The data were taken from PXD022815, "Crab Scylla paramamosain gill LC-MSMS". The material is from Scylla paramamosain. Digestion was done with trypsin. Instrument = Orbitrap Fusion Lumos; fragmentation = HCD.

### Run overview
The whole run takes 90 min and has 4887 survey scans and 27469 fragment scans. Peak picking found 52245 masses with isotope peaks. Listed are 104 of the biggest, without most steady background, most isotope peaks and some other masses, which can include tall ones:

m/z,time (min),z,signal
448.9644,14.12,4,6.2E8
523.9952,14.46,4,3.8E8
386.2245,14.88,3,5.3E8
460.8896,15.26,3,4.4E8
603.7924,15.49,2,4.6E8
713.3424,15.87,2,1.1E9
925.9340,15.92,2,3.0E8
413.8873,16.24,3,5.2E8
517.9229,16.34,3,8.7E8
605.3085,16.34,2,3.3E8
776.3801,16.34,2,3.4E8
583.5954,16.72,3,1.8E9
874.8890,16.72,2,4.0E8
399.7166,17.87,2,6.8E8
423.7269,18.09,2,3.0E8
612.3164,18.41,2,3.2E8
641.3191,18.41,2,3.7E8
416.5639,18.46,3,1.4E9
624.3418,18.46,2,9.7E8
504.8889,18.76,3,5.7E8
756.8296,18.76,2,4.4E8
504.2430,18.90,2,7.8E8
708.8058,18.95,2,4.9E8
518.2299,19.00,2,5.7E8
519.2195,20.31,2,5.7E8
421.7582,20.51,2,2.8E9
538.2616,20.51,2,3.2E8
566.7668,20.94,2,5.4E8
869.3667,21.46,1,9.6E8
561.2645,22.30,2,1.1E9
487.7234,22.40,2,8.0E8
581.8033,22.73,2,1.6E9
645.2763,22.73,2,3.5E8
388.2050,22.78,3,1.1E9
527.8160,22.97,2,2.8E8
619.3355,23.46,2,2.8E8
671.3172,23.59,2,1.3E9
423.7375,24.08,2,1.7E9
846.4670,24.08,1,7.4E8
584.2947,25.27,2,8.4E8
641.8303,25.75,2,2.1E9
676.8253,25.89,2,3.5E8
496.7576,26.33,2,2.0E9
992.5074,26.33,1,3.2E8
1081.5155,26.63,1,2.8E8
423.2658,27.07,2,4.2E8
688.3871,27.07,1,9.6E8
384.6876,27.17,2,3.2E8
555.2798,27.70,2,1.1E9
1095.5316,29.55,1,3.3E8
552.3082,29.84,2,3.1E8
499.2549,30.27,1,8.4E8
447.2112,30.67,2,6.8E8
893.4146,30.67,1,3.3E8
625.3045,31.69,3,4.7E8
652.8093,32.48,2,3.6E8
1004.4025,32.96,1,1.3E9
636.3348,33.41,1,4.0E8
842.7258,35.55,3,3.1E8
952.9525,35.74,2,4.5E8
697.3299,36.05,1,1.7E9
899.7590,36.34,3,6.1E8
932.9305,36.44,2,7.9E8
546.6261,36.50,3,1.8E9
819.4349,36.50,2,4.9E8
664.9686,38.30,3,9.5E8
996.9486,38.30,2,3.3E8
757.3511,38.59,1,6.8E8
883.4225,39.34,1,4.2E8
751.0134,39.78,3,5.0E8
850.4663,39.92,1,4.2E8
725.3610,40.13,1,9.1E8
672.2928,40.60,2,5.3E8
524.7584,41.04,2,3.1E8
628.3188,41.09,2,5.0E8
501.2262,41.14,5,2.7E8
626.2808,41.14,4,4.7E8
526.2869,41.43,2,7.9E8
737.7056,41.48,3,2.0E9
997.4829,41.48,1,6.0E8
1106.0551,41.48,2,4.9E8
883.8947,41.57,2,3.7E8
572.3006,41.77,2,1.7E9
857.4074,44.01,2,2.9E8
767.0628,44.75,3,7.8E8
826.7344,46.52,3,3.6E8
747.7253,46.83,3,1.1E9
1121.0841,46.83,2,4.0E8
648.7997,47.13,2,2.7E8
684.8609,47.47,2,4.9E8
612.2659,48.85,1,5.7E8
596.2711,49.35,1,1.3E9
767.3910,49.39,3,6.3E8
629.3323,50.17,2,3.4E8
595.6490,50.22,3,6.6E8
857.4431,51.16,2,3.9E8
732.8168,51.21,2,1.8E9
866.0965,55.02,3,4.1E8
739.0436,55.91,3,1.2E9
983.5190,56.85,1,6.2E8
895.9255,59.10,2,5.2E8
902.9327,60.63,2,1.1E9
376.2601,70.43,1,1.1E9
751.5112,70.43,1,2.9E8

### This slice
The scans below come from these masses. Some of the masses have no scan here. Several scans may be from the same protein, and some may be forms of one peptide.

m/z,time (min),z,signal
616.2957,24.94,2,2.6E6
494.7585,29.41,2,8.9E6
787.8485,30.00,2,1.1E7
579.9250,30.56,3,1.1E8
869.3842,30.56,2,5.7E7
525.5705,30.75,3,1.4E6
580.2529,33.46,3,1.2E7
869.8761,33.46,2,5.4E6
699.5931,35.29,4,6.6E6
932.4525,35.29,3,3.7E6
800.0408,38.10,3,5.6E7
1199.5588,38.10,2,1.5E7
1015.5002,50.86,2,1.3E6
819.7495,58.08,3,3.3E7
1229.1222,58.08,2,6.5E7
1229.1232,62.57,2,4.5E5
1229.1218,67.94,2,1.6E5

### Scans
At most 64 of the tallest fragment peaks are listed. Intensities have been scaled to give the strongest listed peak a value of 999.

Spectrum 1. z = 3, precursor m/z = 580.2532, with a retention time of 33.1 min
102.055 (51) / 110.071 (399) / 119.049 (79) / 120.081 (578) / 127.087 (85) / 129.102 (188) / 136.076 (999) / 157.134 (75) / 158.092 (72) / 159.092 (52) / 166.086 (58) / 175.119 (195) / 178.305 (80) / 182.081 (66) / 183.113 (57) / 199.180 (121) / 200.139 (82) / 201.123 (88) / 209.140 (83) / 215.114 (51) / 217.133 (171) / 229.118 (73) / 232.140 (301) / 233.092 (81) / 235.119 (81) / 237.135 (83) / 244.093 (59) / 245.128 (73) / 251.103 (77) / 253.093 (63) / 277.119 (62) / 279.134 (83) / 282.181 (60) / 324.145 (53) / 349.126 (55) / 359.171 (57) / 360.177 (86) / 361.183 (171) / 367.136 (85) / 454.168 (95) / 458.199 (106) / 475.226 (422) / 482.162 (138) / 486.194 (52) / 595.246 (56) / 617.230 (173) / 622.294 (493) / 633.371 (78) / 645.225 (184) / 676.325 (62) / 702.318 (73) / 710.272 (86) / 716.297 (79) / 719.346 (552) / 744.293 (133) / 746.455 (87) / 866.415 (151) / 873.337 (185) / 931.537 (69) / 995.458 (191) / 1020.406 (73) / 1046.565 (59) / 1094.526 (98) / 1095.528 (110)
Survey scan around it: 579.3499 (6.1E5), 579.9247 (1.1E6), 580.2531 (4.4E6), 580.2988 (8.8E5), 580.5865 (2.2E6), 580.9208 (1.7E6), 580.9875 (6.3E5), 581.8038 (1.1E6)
Peak assignments:
136.076 → immonium Y
120.081 → immonium F
719.346 → y6
622.294 → y5
475.226 → y4
110.071 → immonium H
232.140 → y2
175.119 → y1
995.458 → y8
873.337 → b7
645.225 → b5
617.230 → a5
217.133 → int FP-CO
361.183 → y3
866.415 → y7
482.162 → int DN(+0.98)NH
744.293 → b6
1095.528 → y9 iso1
458.199 → y4-NH3
1094.526 → y9
201.123 → int VE-CO
360.177 → y6 2+
367.136 → int N(+0.98)NH
237.135 → int HV
209.140 → int HV-CO
716.297 → a6
251.103 → a2
1020.406 → b8
245.128 → int FP
229.118 → int VE
702.318 → y6-NH3
158.092 → y1-NH3
277.119 → int EF
244.093 → int NE
359.171 → int PFN
102.055 → immonium E
215.114 → y2-NH3
Best match: YDN(+0.98)NHVEFPFNEGR
Posterior probability: 0.50
Close rivals: YDNN(+0.98)HVEFPFNEGR [0.45]
From: Tyrosinase copper-binding domain-containing protein (O3P69_015363, A0AAW0T582)

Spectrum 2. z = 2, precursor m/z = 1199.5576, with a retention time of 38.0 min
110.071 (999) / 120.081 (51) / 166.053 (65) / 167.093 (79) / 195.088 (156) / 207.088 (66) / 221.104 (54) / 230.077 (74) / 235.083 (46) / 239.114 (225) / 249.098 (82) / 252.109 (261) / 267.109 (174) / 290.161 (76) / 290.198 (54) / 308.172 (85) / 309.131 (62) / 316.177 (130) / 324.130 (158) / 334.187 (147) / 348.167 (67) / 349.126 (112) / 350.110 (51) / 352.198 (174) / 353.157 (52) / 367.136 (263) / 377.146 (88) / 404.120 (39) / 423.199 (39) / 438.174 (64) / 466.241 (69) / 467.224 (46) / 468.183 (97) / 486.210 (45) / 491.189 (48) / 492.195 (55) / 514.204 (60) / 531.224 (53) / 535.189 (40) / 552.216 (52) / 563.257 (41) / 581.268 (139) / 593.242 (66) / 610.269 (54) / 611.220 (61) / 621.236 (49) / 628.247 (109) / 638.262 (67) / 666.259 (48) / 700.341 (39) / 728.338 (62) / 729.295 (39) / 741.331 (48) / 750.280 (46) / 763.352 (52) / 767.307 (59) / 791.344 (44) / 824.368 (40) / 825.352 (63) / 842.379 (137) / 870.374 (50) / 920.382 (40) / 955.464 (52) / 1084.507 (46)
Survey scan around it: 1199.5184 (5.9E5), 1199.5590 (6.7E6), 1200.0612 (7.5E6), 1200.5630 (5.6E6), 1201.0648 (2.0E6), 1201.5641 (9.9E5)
Peak assignments:
110.071 → immonium H
367.136 → int HND
352.198 → b3
324.130 → int GHE
334.187 → b3-H2O
581.268 → b5
842.379 → b7
468.183 → int THND
377.146 → int NDF
466.241 → b4
166.053 → y1
438.174 → int NGHE
825.352 → b7-NH3
728.338 → b6
309.131 → int NGH
514.204 → int HNDF
531.224 → y4
353.157 → int THN
955.464 → b8
120.081 → immonium F
491.189 → int NDFN
1084.507 → b9
467.224 → y4-CH4SO
563.257 → b5-H2O
824.368 → b7-H2O
700.341 → a6
423.199 → int GHEV
Best match: LTHNDFNIEIGITNNNGHEVM(+15.99)
Posterior probability: 0.90
From: Tyrosinase copper-binding domain-containing protein (O3P69_015363, A0AAW0T582)

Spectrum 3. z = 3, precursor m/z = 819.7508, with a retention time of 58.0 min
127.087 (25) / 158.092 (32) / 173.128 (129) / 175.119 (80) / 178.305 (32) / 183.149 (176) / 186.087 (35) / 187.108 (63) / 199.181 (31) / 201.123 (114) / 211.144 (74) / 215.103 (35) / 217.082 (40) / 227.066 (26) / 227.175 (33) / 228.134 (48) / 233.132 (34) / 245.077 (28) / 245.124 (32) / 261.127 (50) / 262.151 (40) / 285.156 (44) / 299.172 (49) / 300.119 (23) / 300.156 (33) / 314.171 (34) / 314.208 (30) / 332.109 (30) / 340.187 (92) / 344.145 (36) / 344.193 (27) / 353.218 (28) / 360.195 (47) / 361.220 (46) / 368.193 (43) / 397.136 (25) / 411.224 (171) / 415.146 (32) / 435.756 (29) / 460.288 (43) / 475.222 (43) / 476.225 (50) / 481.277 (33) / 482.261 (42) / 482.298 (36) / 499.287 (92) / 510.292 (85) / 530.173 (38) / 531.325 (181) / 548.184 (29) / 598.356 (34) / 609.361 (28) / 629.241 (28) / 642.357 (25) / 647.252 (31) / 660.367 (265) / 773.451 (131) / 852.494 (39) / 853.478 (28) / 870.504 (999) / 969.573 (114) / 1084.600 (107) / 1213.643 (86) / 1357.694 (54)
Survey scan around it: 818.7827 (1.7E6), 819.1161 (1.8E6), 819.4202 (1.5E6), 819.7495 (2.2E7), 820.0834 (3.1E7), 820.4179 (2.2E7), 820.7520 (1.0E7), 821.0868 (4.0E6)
Peak assignments:
870.504 → y8
660.367 → y6
183.149 → int PI-CO
411.224 → b4-NH3
773.451 → y7
173.128 → a2
201.123 → b2
969.573 → y9
1084.600 → y10
499.287 → b5
1213.643 → y11
175.119 → y1
211.144 → int PI
187.108 → int VD-CO
299.172 → int INA
228.134 → int IN
285.156 → int NAV
482.261 → b5-NH3
217.082 → int DT
262.151 → y2
852.494 → y8-H2O
344.145 → int DVE
186.087 → int NA
215.103 → int VD
598.356 → b6
227.175 → int LI
300.156 → int IDA
481.277 → b5-H2O
245.124 → y2-NH3
158.092 → y1-NH3
199.181 → int LI-CO
332.109 → int DDT
314.208 → b3
435.756 → y8 2+
609.361 → int PIDAVI
245.077 → int ED
853.478 → y8-NH3
227.066 → int ED-H2O
642.357 → y6-H2O
Best match: SLINAVDDTTDVEDVPIDAVISR
Posterior probability: 0.95
From: Tyrosinase copper-binding domain-containing protein (O3P69_015363, A0AAW0T582)

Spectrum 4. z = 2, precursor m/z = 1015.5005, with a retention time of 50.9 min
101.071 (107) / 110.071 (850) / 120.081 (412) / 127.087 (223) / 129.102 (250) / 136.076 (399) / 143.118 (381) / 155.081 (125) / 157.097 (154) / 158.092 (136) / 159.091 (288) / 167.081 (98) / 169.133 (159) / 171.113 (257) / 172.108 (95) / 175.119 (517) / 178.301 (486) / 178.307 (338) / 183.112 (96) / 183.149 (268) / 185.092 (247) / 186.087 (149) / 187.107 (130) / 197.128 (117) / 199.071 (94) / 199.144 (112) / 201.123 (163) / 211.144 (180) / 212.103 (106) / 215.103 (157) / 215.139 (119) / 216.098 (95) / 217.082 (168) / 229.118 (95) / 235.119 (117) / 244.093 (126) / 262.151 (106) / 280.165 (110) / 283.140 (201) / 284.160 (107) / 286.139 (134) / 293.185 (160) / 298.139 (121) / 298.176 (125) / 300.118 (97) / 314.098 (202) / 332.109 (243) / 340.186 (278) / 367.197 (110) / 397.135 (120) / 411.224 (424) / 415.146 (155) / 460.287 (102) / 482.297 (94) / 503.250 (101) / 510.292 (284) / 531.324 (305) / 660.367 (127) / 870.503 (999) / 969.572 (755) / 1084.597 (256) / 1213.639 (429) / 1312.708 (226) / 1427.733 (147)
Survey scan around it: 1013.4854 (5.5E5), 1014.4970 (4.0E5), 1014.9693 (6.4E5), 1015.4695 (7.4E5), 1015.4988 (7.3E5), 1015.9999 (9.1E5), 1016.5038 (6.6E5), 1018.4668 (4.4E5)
Compared with scan 3, this peptide measures about 427.24 Da lighter. Shared peaks include that scan's y1, y2, y6, y8, y9, y10 and y11. Shifted by that mass: scan 3's b6 to 171.113 (b2 here).
Peak assignments:
870.503 → y8
969.572 → y9
175.119 → y1
1213.639 → y11
143.118 → a2
171.113 → b2
1084.597 → y10
332.109 → int DDT
1312.708 → y12
314.098 → int DDT-H2O
1427.733 → y13
158.092 → y1-NH3
286.139 → b3
660.367 → y6
262.151 → y2
Best match: AVDDTTDVEDVPIDAVISR
Posterior probability: 0.99
From: Tyrosinase copper-binding domain-containing protein (O3P69_015363, A0AAW0T582)

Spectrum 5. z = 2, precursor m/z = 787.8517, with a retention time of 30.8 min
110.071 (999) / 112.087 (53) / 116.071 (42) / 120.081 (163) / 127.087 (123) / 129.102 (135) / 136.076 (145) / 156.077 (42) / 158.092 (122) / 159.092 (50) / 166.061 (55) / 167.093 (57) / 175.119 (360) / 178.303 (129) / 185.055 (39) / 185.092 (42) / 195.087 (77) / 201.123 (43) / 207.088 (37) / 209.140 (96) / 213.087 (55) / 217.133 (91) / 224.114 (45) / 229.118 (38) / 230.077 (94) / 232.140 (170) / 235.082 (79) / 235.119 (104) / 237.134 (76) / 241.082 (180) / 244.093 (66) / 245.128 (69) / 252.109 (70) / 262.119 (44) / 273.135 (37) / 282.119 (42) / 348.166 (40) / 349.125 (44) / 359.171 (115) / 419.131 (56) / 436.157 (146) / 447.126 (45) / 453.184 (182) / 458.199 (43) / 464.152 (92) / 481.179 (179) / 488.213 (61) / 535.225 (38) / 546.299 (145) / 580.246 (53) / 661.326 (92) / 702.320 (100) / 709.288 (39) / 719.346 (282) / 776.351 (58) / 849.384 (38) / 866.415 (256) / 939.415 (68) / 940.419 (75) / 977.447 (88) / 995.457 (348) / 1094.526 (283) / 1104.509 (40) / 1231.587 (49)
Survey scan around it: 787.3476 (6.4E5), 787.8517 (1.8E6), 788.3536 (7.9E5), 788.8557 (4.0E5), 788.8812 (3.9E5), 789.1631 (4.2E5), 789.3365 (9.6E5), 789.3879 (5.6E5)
Peak assignments:
110.071 → immonium H
175.119 → y1
995.457 → y8
1094.526 → y9
719.346 → y6
866.415 → y7
453.184 → a4
481.179 → b4
232.140 → y2
120.081 → immonium F
158.092 → y1-NH3
359.171 → int PFN
702.320 → y6-NH3
209.140 → int HV-CO
230.077 → b2
464.152 → b4-NH3
217.133 → int FP-CO
977.447 → y8-H2O
237.134 → int HV
252.109 → int NH
245.128 → int FP
244.093 → int NE
488.213 → int PFNE
112.087 → immonium R-NH3
580.246 → b5
1231.587 → y10
224.114 → int NH-CO
262.119 → int FN
201.123 → int VE-CO
458.199 → y4-NH3
709.288 → b6
849.384 → y7-NH3
229.118 → int VE
Best match: DNNHVEFPFNEGR
Posterior probability: 0.99
From: Tyrosinase copper-binding domain-containing protein (O3P69_015363, A0AAW0T582)

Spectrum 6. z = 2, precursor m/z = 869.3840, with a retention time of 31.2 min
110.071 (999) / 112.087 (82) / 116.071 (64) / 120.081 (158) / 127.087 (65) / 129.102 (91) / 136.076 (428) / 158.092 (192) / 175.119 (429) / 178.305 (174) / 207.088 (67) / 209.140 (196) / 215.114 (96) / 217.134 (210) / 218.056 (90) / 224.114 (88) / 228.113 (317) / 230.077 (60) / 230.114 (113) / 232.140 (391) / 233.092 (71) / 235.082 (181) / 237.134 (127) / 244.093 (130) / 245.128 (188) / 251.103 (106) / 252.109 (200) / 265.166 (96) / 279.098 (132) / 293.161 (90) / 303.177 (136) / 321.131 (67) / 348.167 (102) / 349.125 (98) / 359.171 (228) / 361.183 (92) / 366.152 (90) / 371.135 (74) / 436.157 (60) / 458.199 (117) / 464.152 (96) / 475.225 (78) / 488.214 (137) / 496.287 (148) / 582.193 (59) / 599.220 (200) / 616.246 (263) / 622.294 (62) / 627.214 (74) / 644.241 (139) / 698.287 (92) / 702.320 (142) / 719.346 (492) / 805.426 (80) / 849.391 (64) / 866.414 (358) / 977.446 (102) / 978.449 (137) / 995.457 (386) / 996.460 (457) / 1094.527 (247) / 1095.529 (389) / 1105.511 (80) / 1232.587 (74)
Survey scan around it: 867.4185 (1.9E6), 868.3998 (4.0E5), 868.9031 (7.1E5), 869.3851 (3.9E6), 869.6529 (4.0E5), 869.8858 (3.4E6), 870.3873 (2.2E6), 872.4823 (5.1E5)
Compared with scan 5, the neutral mass is about 163.06 Da heavier. Recurring here: scan 5's y1, y2, y6, y7, y8 and y9. Moved by the same mass: scan 5's b4 to 644.241 (b5 here).
Peak assignments:
110.071 → immonium H
719.346 → y6
996.460 → y8 iso1
175.119 → y1
136.076 → immonium Y
232.140 → y2
995.457 → y8
866.414 → y7
616.246 → a5
1094.527 → y9
359.171 → int PFN
217.134 → int FP-CO
252.109 → int NH
209.140 → int HV-CO
158.092 → y1-NH3
245.128 → int FP
120.081 → immonium F
702.320 → y6-NH3
644.241 → b5
488.214 → int PFNE
279.098 → b2
244.093 → int NE
237.134 → int HV
458.199 → y4-NH3
251.103 → a2
977.446 → y8-H2O
215.114 → y2-NH3
361.183 → y3
366.152 → int NNH
224.114 → int NH-CO
112.087 → immonium R-NH3
475.225 → y4
627.214 → b5-NH3
849.391 → y7-NH3
622.294 → y5
230.077 → int DN
Best match: YDNNHVEFPFNEGR
Posterior probability: 0.99
From: Tyrosinase copper-binding domain-containing protein (O3P69_015363, A0AAW0T582)

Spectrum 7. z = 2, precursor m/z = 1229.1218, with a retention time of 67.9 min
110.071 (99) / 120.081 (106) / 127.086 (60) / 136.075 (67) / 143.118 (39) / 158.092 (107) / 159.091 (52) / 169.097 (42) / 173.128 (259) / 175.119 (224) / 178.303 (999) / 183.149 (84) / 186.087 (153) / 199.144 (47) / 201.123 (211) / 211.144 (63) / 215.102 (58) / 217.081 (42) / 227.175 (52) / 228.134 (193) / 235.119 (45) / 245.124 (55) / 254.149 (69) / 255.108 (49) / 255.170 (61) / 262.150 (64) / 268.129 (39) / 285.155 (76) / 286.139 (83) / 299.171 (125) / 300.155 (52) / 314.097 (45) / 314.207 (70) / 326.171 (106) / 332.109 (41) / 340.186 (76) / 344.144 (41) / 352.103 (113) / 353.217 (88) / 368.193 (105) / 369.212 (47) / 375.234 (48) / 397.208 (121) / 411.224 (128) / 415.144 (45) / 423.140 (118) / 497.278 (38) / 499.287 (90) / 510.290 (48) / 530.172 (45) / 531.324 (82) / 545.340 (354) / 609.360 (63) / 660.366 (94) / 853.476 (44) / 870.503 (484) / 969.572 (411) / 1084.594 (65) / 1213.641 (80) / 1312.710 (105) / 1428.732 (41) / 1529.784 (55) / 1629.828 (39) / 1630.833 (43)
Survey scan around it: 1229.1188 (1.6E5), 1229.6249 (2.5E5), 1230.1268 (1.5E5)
The same neutral mass as scan 3, at another charge, but 10 min later. Shared peaks include scan 3's b5, y1, y2, y6, y8, y9, y10 and y11.
Peak assignments:
870.503 → y8
969.572 → y9
545.340 → y5
173.128 → a2
175.119 → y1
201.123 → b2
228.134 → int IN
186.087 → int NA
411.224 → b4-NH3
299.171 → int INA
397.208 → int PIDA
158.092 → y1-NH3
326.171 → int PID
1312.710 → y12
660.366 → y6
499.287 → b5
183.149 → int PI-CO
286.139 → int AVD
1213.641 → y11
285.155 → int NAV
314.207 → b3
1084.594 → y10
262.150 → y2
211.144 → int PI
609.360 → int PIDAVI
215.102 → int VD
245.124 → y2-NH3
300.155 → int IDA
227.175 → int LI
375.234 → y3
314.097 → int DDT-H2O
853.476 → y8-NH3
1630.833 → y15 iso1
217.081 → int DT
332.109 → int DDT
344.144 → int DVE
1629.828 → y15
Best match: SLINAVDDTTDVEDVPIDAVISR
Posterior probability: 0.99
From: Tyrosinase copper-binding domain-containing protein (O3P69_015363, A0AAW0T582)

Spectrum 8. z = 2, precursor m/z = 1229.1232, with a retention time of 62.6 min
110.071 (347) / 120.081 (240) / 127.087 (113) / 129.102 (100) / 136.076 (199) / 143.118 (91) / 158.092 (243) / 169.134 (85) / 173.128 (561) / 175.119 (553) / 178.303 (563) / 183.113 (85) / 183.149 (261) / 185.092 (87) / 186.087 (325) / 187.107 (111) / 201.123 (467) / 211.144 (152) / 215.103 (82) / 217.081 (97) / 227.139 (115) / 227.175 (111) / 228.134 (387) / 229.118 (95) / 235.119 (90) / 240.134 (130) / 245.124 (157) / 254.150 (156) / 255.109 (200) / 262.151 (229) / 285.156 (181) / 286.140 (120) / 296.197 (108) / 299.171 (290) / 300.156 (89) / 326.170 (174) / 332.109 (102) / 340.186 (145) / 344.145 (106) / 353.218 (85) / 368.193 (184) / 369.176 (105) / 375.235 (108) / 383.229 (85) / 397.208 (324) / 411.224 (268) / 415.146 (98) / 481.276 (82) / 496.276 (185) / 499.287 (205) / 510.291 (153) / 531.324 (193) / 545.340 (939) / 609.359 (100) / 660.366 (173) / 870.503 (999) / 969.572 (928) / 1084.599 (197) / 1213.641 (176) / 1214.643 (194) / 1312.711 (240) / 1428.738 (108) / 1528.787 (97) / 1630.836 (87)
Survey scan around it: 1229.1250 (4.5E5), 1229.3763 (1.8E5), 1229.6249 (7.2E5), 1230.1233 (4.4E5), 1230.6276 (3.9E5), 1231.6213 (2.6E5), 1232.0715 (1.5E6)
The same neutral mass as scan 3, at another charge, but 5 min later. Recurring here: scan 3's b5, y1, y2, y6, y8, y9, y10 and y11.
Peak assignments:
870.503 → y8
545.340 → y5
969.572 → y9
173.128 → a2
175.119 → y1
201.123 → b2
228.134 → int IN
186.087 → int NA
397.208 → int PIDA
299.171 → int INA
411.224 → b4-NH3
183.149 → int PI-CO
158.092 → y1-NH3
1312.711 → y12
262.151 → y2
499.287 → b5
1084.599 → y10
1214.643 → y11 iso1
496.276 → int PIDAV
285.156 → int NAV
1213.641 → y11
326.170 → int PID
660.366 → y6
245.124 → y2-NH3
211.144 → int PI
286.140 → int AVD
187.107 → int VD-CO
227.175 → int LI
296.197 → b3-H2O
375.235 → y3
344.145 → int DVE
332.109 → int DDT
609.359 → int PIDAVI
217.081 → int DT
1528.787 → y14
229.118 → int VE
300.156 → int IDA
183.113 → b2-H2O
481.276 → b5-H2O
215.103 → int VD
Best match: SLINAVDDTTDVEDVPIDAVISR
Posterior probability: 0.99
From: Tyrosinase copper-binding domain-containing protein (O3P69_015363, A0AAW0T582)

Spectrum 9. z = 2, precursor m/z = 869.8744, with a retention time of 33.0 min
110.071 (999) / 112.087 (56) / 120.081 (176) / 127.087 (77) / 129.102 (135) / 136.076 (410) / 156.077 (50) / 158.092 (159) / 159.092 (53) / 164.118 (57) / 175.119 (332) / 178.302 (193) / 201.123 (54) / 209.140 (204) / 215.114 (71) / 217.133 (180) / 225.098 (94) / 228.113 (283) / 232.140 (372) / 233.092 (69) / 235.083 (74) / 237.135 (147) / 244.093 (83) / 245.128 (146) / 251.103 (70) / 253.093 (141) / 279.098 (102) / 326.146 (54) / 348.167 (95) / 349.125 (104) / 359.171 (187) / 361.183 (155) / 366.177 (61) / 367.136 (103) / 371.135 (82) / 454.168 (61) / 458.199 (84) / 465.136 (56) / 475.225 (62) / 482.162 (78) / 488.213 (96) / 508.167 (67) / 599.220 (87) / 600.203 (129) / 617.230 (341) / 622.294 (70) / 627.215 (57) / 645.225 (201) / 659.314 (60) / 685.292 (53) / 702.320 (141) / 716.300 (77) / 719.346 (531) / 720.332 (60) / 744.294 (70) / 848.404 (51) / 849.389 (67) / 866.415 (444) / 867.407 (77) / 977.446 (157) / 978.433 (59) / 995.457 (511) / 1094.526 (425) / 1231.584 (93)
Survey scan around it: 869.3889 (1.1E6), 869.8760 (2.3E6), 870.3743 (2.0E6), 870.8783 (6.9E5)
Compared with scan 6, this peptide measures about 0.98 Da heavier. Shared peaks include that scan's y2, y3, y4, y5, y6, y7, y8 and y9. Moved by the same mass: scan 6's b5 to 645.225.
Peak assignments:
110.071 → immonium H
719.346 → y6
995.457 → y8
866.415 → y7
1094.526 → y9
136.076 → immonium Y
232.140 → y2
617.230 → a5
175.119 → y1
209.140 → int HV-CO
645.225 → b5
359.171 → int PFN
217.133 → int FP-CO
120.081 → immonium F
158.092 → y1-NH3
977.446 → y8-H2O
361.183 → y3
237.135 → int HV
245.128 → int FP
702.320 → y6-NH3
253.093 → int N(+0.98)H
367.136 → int NN(+0.98)H
279.098 → b2
488.213 → int PFNE
348.167 → int HVE-H2O
225.098 → int N(+0.98)H-CO
1231.584 → y10
458.199 → y4-NH3
244.093 → int NE
482.162 → int DNN(+0.98)H
716.300 → a6
215.114 → y2-NH3
622.294 → y5
251.103 → a2
744.294 → b6
508.167 → b4
849.389 → y7-NH3
475.225 → y4
366.177 → int HVE
978.433 → y8-NH3
627.215 → b5-H2O
112.087 → immonium R-NH3
848.404 → y7-H2O
Best match: YDNN(+0.98)HVEFPFNEGR
Posterior probability: 0.55
Close rivals: YDN(+0.98)NHVEFPFNEGR [0.45]
From: Tyrosinase copper-binding domain-containing protein (O3P69_015363, A0AAW0T582)

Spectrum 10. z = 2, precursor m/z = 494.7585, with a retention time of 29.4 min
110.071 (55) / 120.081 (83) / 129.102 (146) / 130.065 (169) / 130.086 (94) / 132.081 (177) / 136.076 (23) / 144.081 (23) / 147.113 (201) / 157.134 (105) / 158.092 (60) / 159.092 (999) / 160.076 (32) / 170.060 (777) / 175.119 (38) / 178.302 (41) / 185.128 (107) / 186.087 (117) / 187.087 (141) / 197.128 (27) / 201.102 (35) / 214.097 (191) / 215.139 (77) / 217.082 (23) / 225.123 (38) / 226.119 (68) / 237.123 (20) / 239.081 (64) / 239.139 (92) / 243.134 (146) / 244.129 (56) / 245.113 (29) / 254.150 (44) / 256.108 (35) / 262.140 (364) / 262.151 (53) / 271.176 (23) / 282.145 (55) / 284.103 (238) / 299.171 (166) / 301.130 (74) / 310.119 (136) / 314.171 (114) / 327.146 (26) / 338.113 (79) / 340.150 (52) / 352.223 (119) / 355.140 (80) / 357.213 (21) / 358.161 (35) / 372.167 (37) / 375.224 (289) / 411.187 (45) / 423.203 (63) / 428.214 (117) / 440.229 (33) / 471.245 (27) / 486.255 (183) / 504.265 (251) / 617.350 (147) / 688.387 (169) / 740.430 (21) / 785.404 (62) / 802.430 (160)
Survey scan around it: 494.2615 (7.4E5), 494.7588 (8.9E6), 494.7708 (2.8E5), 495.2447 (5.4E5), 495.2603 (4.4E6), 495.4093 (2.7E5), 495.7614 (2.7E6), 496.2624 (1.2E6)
Peak assignments:
159.092 → immonium W
262.140 → y2
375.224 → y3
504.265 → y4
284.103 → b2-NH3
147.113 → y1
486.255 → y4-H2O
688.387 → y6
299.171 → int NAI
802.430 → y7
617.350 → y5
129.102 → y1-H2O
243.134 → int IE
186.087 → int NA
428.214 → int NAIE
314.171 → int AIE
185.128 → int AI
157.134 → int AI-CO
130.086 → y1-NH3
355.140 → b3-NH3
215.139 → int IE-CO
301.130 → b2
785.404 → y7-NH3
158.092 → int NA-CO
244.129 → y2-H2O
340.150 → int ELD-H2O
225.123 → int IE-H2O
372.167 → b3
358.161 → int ELD
245.113 → y2-NH3
471.245 → int IELD
357.213 → y3-H2O
Best match: WNAIELDK
Posterior probability: 0.99
From: Tyrosinase copper-binding domain-containing protein (O3P69_015363, A0AAW0T582)

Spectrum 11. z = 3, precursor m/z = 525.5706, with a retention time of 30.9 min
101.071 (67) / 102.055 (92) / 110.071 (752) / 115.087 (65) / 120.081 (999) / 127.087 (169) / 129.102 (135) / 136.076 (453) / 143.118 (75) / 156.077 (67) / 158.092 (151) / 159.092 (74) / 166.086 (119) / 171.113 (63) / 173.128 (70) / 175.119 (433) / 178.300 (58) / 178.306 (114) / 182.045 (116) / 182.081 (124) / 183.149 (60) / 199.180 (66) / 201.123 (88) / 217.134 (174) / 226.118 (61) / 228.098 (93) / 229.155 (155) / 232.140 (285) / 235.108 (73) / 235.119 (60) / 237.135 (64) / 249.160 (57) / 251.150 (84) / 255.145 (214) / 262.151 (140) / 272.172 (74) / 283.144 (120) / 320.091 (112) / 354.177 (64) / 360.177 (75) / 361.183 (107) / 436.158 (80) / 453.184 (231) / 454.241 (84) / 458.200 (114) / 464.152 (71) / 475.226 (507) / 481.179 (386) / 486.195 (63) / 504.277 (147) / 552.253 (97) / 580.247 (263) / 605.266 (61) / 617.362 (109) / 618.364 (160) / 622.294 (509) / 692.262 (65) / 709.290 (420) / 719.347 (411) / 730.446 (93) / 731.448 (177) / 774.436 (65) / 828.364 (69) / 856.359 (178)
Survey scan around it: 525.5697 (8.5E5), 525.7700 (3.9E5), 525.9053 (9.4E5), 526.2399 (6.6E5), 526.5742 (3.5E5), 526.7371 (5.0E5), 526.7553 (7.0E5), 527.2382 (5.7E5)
The same neutral mass as scan 5, in a different charge state and at about the same time. The peaks in common include scan 5's b4, b5, b6, y1, y2 and y6.
Peak assignments:
120.081 → immonium F
110.071 → immonium H
622.294 → y5
475.226 → y4
175.119 → y1
709.290 → b6
719.347 → y6
481.179 → b4
232.140 → y2
580.247 → b5
453.184 → a4
856.359 → b7
158.092 → y1-NH3
458.200 → y4-NH3
361.183 → y3
552.253 → a5
102.055 → immonium E
360.177 → y6 2+
464.152 → b4-NH3
828.364 → a7
692.262 → b6-NH3
237.135 → int HV
605.266 → y5-NH3
Best match: DNNHVEFPFNEGR
Posterior probability: 0.99
From: Tyrosinase copper-binding domain-containing protein (O3P69_015363, A0AAW0T582)

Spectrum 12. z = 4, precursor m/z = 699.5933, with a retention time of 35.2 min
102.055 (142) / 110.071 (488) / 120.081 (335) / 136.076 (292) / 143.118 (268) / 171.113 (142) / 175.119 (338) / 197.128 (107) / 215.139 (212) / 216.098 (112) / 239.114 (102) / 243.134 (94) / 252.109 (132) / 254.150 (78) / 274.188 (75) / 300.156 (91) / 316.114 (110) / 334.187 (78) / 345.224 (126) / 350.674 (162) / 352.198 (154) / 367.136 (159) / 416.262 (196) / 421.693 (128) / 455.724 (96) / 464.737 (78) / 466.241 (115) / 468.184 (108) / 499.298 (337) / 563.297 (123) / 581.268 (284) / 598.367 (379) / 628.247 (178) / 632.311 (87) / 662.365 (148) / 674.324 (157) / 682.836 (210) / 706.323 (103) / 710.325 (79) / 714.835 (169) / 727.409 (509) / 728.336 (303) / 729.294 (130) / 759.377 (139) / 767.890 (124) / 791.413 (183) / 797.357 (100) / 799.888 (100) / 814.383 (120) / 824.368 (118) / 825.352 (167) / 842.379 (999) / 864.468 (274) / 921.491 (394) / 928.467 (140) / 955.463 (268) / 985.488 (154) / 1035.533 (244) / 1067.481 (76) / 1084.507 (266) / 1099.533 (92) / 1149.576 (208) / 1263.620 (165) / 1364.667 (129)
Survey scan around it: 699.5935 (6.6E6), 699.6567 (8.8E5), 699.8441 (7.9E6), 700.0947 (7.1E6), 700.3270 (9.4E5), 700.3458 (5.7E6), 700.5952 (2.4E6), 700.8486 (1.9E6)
Compared with scan 2, this peptide measures about 397.24 Da heavier. The peaks in common include that scan's b3, b4, b5, b6, b7, b8 and b9. Moved by the same mass: scan 2's y1 to 563.297 (y5 here), y4 to 928.467 (y8 here).
Peak assignments:
842.379 → b7
727.409 → y7-CH4SO
110.071 → immonium H
921.491 → y9-CH4SO
598.367 → y6-CH4SO
175.119 → y1
499.298 → y5-CH4SO
120.081 → immonium F
728.336 → b6
581.268 → b5
864.468 → y8-CH4SO
955.463 → b8
143.118 → int IG-CO
1084.507 → b9
1035.533 → y10-CH4SO
215.139 → b2
682.836 → y13-CH4SO 2+
1149.576 → y11-CH4SO
416.262 → y4
791.413 → y7
714.835 → y13 2+
825.352 → b7-NH3
1263.620 → y12-CH4SO
367.136 → int HND
985.488 → y9
352.198 → b3
662.365 → y6
102.055 → immonium E
171.113 → int IG
928.467 → y8
252.109 → int HN
1364.667 → y13-CH4SO
421.693 → b7 2+
345.224 → y3
767.890 → y15-CH4SO 2+
563.297 → y5
814.383 → a7
824.368 → b7-H2O
466.241 → b4
216.098 → int TN
468.184 → int THND
197.128 → b2-H2O
706.323 → y13-NH3 2+
239.114 → int TH
799.888 → y15 2+
243.134 → int IE
1099.533 → y10
300.156 → int EIG
710.325 → b6-H2O
334.187 → b3-H2O
464.737 → y8 2+
274.188 → y2
Best match: LTHNDFNIEIGITNNNGHEVM(+15.99)AAVR
Posterior probability: 0.99
From: Tyrosinase copper-binding domain-containing protein (O3P69_015363, A0AAW0T582)

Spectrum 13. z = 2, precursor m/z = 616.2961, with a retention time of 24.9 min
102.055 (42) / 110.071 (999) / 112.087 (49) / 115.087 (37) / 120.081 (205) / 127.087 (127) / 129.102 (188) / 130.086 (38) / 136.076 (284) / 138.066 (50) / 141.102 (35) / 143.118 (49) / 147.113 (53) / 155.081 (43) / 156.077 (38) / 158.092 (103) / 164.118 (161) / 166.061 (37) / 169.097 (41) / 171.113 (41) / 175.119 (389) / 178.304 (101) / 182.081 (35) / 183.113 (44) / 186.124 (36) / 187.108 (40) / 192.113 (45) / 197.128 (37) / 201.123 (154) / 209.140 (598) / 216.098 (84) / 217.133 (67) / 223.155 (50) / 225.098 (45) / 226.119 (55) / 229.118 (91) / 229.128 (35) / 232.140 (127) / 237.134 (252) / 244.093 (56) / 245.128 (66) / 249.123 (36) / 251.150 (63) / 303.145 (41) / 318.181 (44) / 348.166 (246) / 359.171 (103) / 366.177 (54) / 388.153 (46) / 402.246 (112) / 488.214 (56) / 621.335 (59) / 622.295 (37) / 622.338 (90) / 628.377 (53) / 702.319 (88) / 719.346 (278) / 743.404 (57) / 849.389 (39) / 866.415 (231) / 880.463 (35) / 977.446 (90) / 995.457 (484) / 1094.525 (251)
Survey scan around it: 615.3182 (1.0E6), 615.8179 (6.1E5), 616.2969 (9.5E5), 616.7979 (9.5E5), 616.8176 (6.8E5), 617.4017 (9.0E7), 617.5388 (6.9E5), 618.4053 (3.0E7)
Relative to scan 5, this peptide measures about 343.11 Da lighter. Recurring here: scan 5's y1, y2, y6, y7, y8 and y9. Shifted by that mass: scan 5's b5 to 237.134 (b2 here), b6 to 366.177 (b3 here).
Peak assignments:
110.071 → immonium H
209.140 → a2
995.457 → y8
175.119 → y1
719.346 → y6
237.134 → b2
1094.525 → y9
348.166 → b3-H2O
866.415 → y7
120.081 → immonium F
201.123 → int VE-CO
232.140 → y2
158.092 → y1-NH3
359.171 → int PFN
229.118 → int VE
977.446 → y8-H2O
702.319 → y6-NH3
216.098 → int NE-CO
217.133 → int FP-CO
245.128 → int FP
244.093 → int NE
488.214 → int PFNE
366.177 → b3
112.087 → immonium R-NH3
102.055 → immonium E
849.389 → y7-NH3
622.295 → y5
Best match: HVEFPFNEGR
Posterior probability: 0.99
From: Tyrosinase copper-binding domain-containing protein (O3P69_015363, A0AAW0T582)

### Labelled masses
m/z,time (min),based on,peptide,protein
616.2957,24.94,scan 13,HVEFPFNEGR,Tyrosinase copper-binding domain-containing protein (A0AAW0T582)
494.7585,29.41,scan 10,WNAIELDK,Tyrosinase copper-binding domain-containing protein (A0AAW0T582)
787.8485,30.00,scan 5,DNNHVEFPFNEGR,Tyrosinase copper-binding domain-containing protein (A0AAW0T582)
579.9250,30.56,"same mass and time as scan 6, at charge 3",YDNNHVEFPFNEGR,Tyrosinase copper-binding domain-containing protein (A0AAW0T582)
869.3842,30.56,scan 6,YDNNHVEFPFNEGR,Tyrosinase copper-binding domain-containing protein (A0AAW0T582)
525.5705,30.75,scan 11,DNNHVEFPFNEGR,Tyrosinase copper-binding domain-containing protein (A0AAW0T582)
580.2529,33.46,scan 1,YDN(+0.98)NHVEFPFNEGR (site uncertain),Tyrosinase copper-binding domain-containing protein (A0AAW0T582)
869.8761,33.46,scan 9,YDNN(+0.98)HVEFPFNEGR (site uncertain),Tyrosinase copper-binding domain-containing protein (A0AAW0T582)
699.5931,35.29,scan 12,LTHNDFNIEIGITNNNGHEVM(+15.99)AAVR,Tyrosinase copper-binding domain-containing protein (A0AAW0T582)
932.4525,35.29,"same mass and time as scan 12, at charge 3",LTHNDFNIEIGITNNNGHEVM(+15.99)AAVR,Tyrosinase copper-binding domain-containing protein (A0AAW0T582)
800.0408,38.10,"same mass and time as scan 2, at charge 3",LTHNDFNIEIGITNNNGHEVM(+15.99),Tyrosinase copper-binding domain-containing protein (A0AAW0T582)
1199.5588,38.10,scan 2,LTHNDFNIEIGITNNNGHEVM(+15.99),Tyrosinase copper-binding domain-containing protein (A0AAW0T582)
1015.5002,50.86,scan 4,AVDDTTDVEDVPIDAVISR,Tyrosinase copper-binding domain-containing protein (A0AAW0T582)
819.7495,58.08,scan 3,SLINAVDDTTDVEDVPIDAVISR,Tyrosinase copper-binding domain-containing protein (A0AAW0T582)
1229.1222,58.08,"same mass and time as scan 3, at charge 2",SLINAVDDTTDVEDVPIDAVISR,Tyrosinase copper-binding domain-containing protein (A0AAW0T582)
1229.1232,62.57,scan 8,SLINAVDDTTDVEDVPIDAVISR,Tyrosinase copper-binding domain-containing protein (A0AAW0T582)
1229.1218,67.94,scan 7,SLINAVDDTTDVEDVPIDAVISR,Tyrosinase copper-binding domain-containing protein (A0AAW0T582)

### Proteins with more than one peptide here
- Scans 1, 2, 3, 4, 5, 6, 7, 8, 9, 10, 11, 12 and 13: 8 peptides of Tyrosinase copper-binding domain-containing protein (O3P69_015363, A0AAW0T582). These scans cover residues 455-502 and 509-530 of its 676 residues.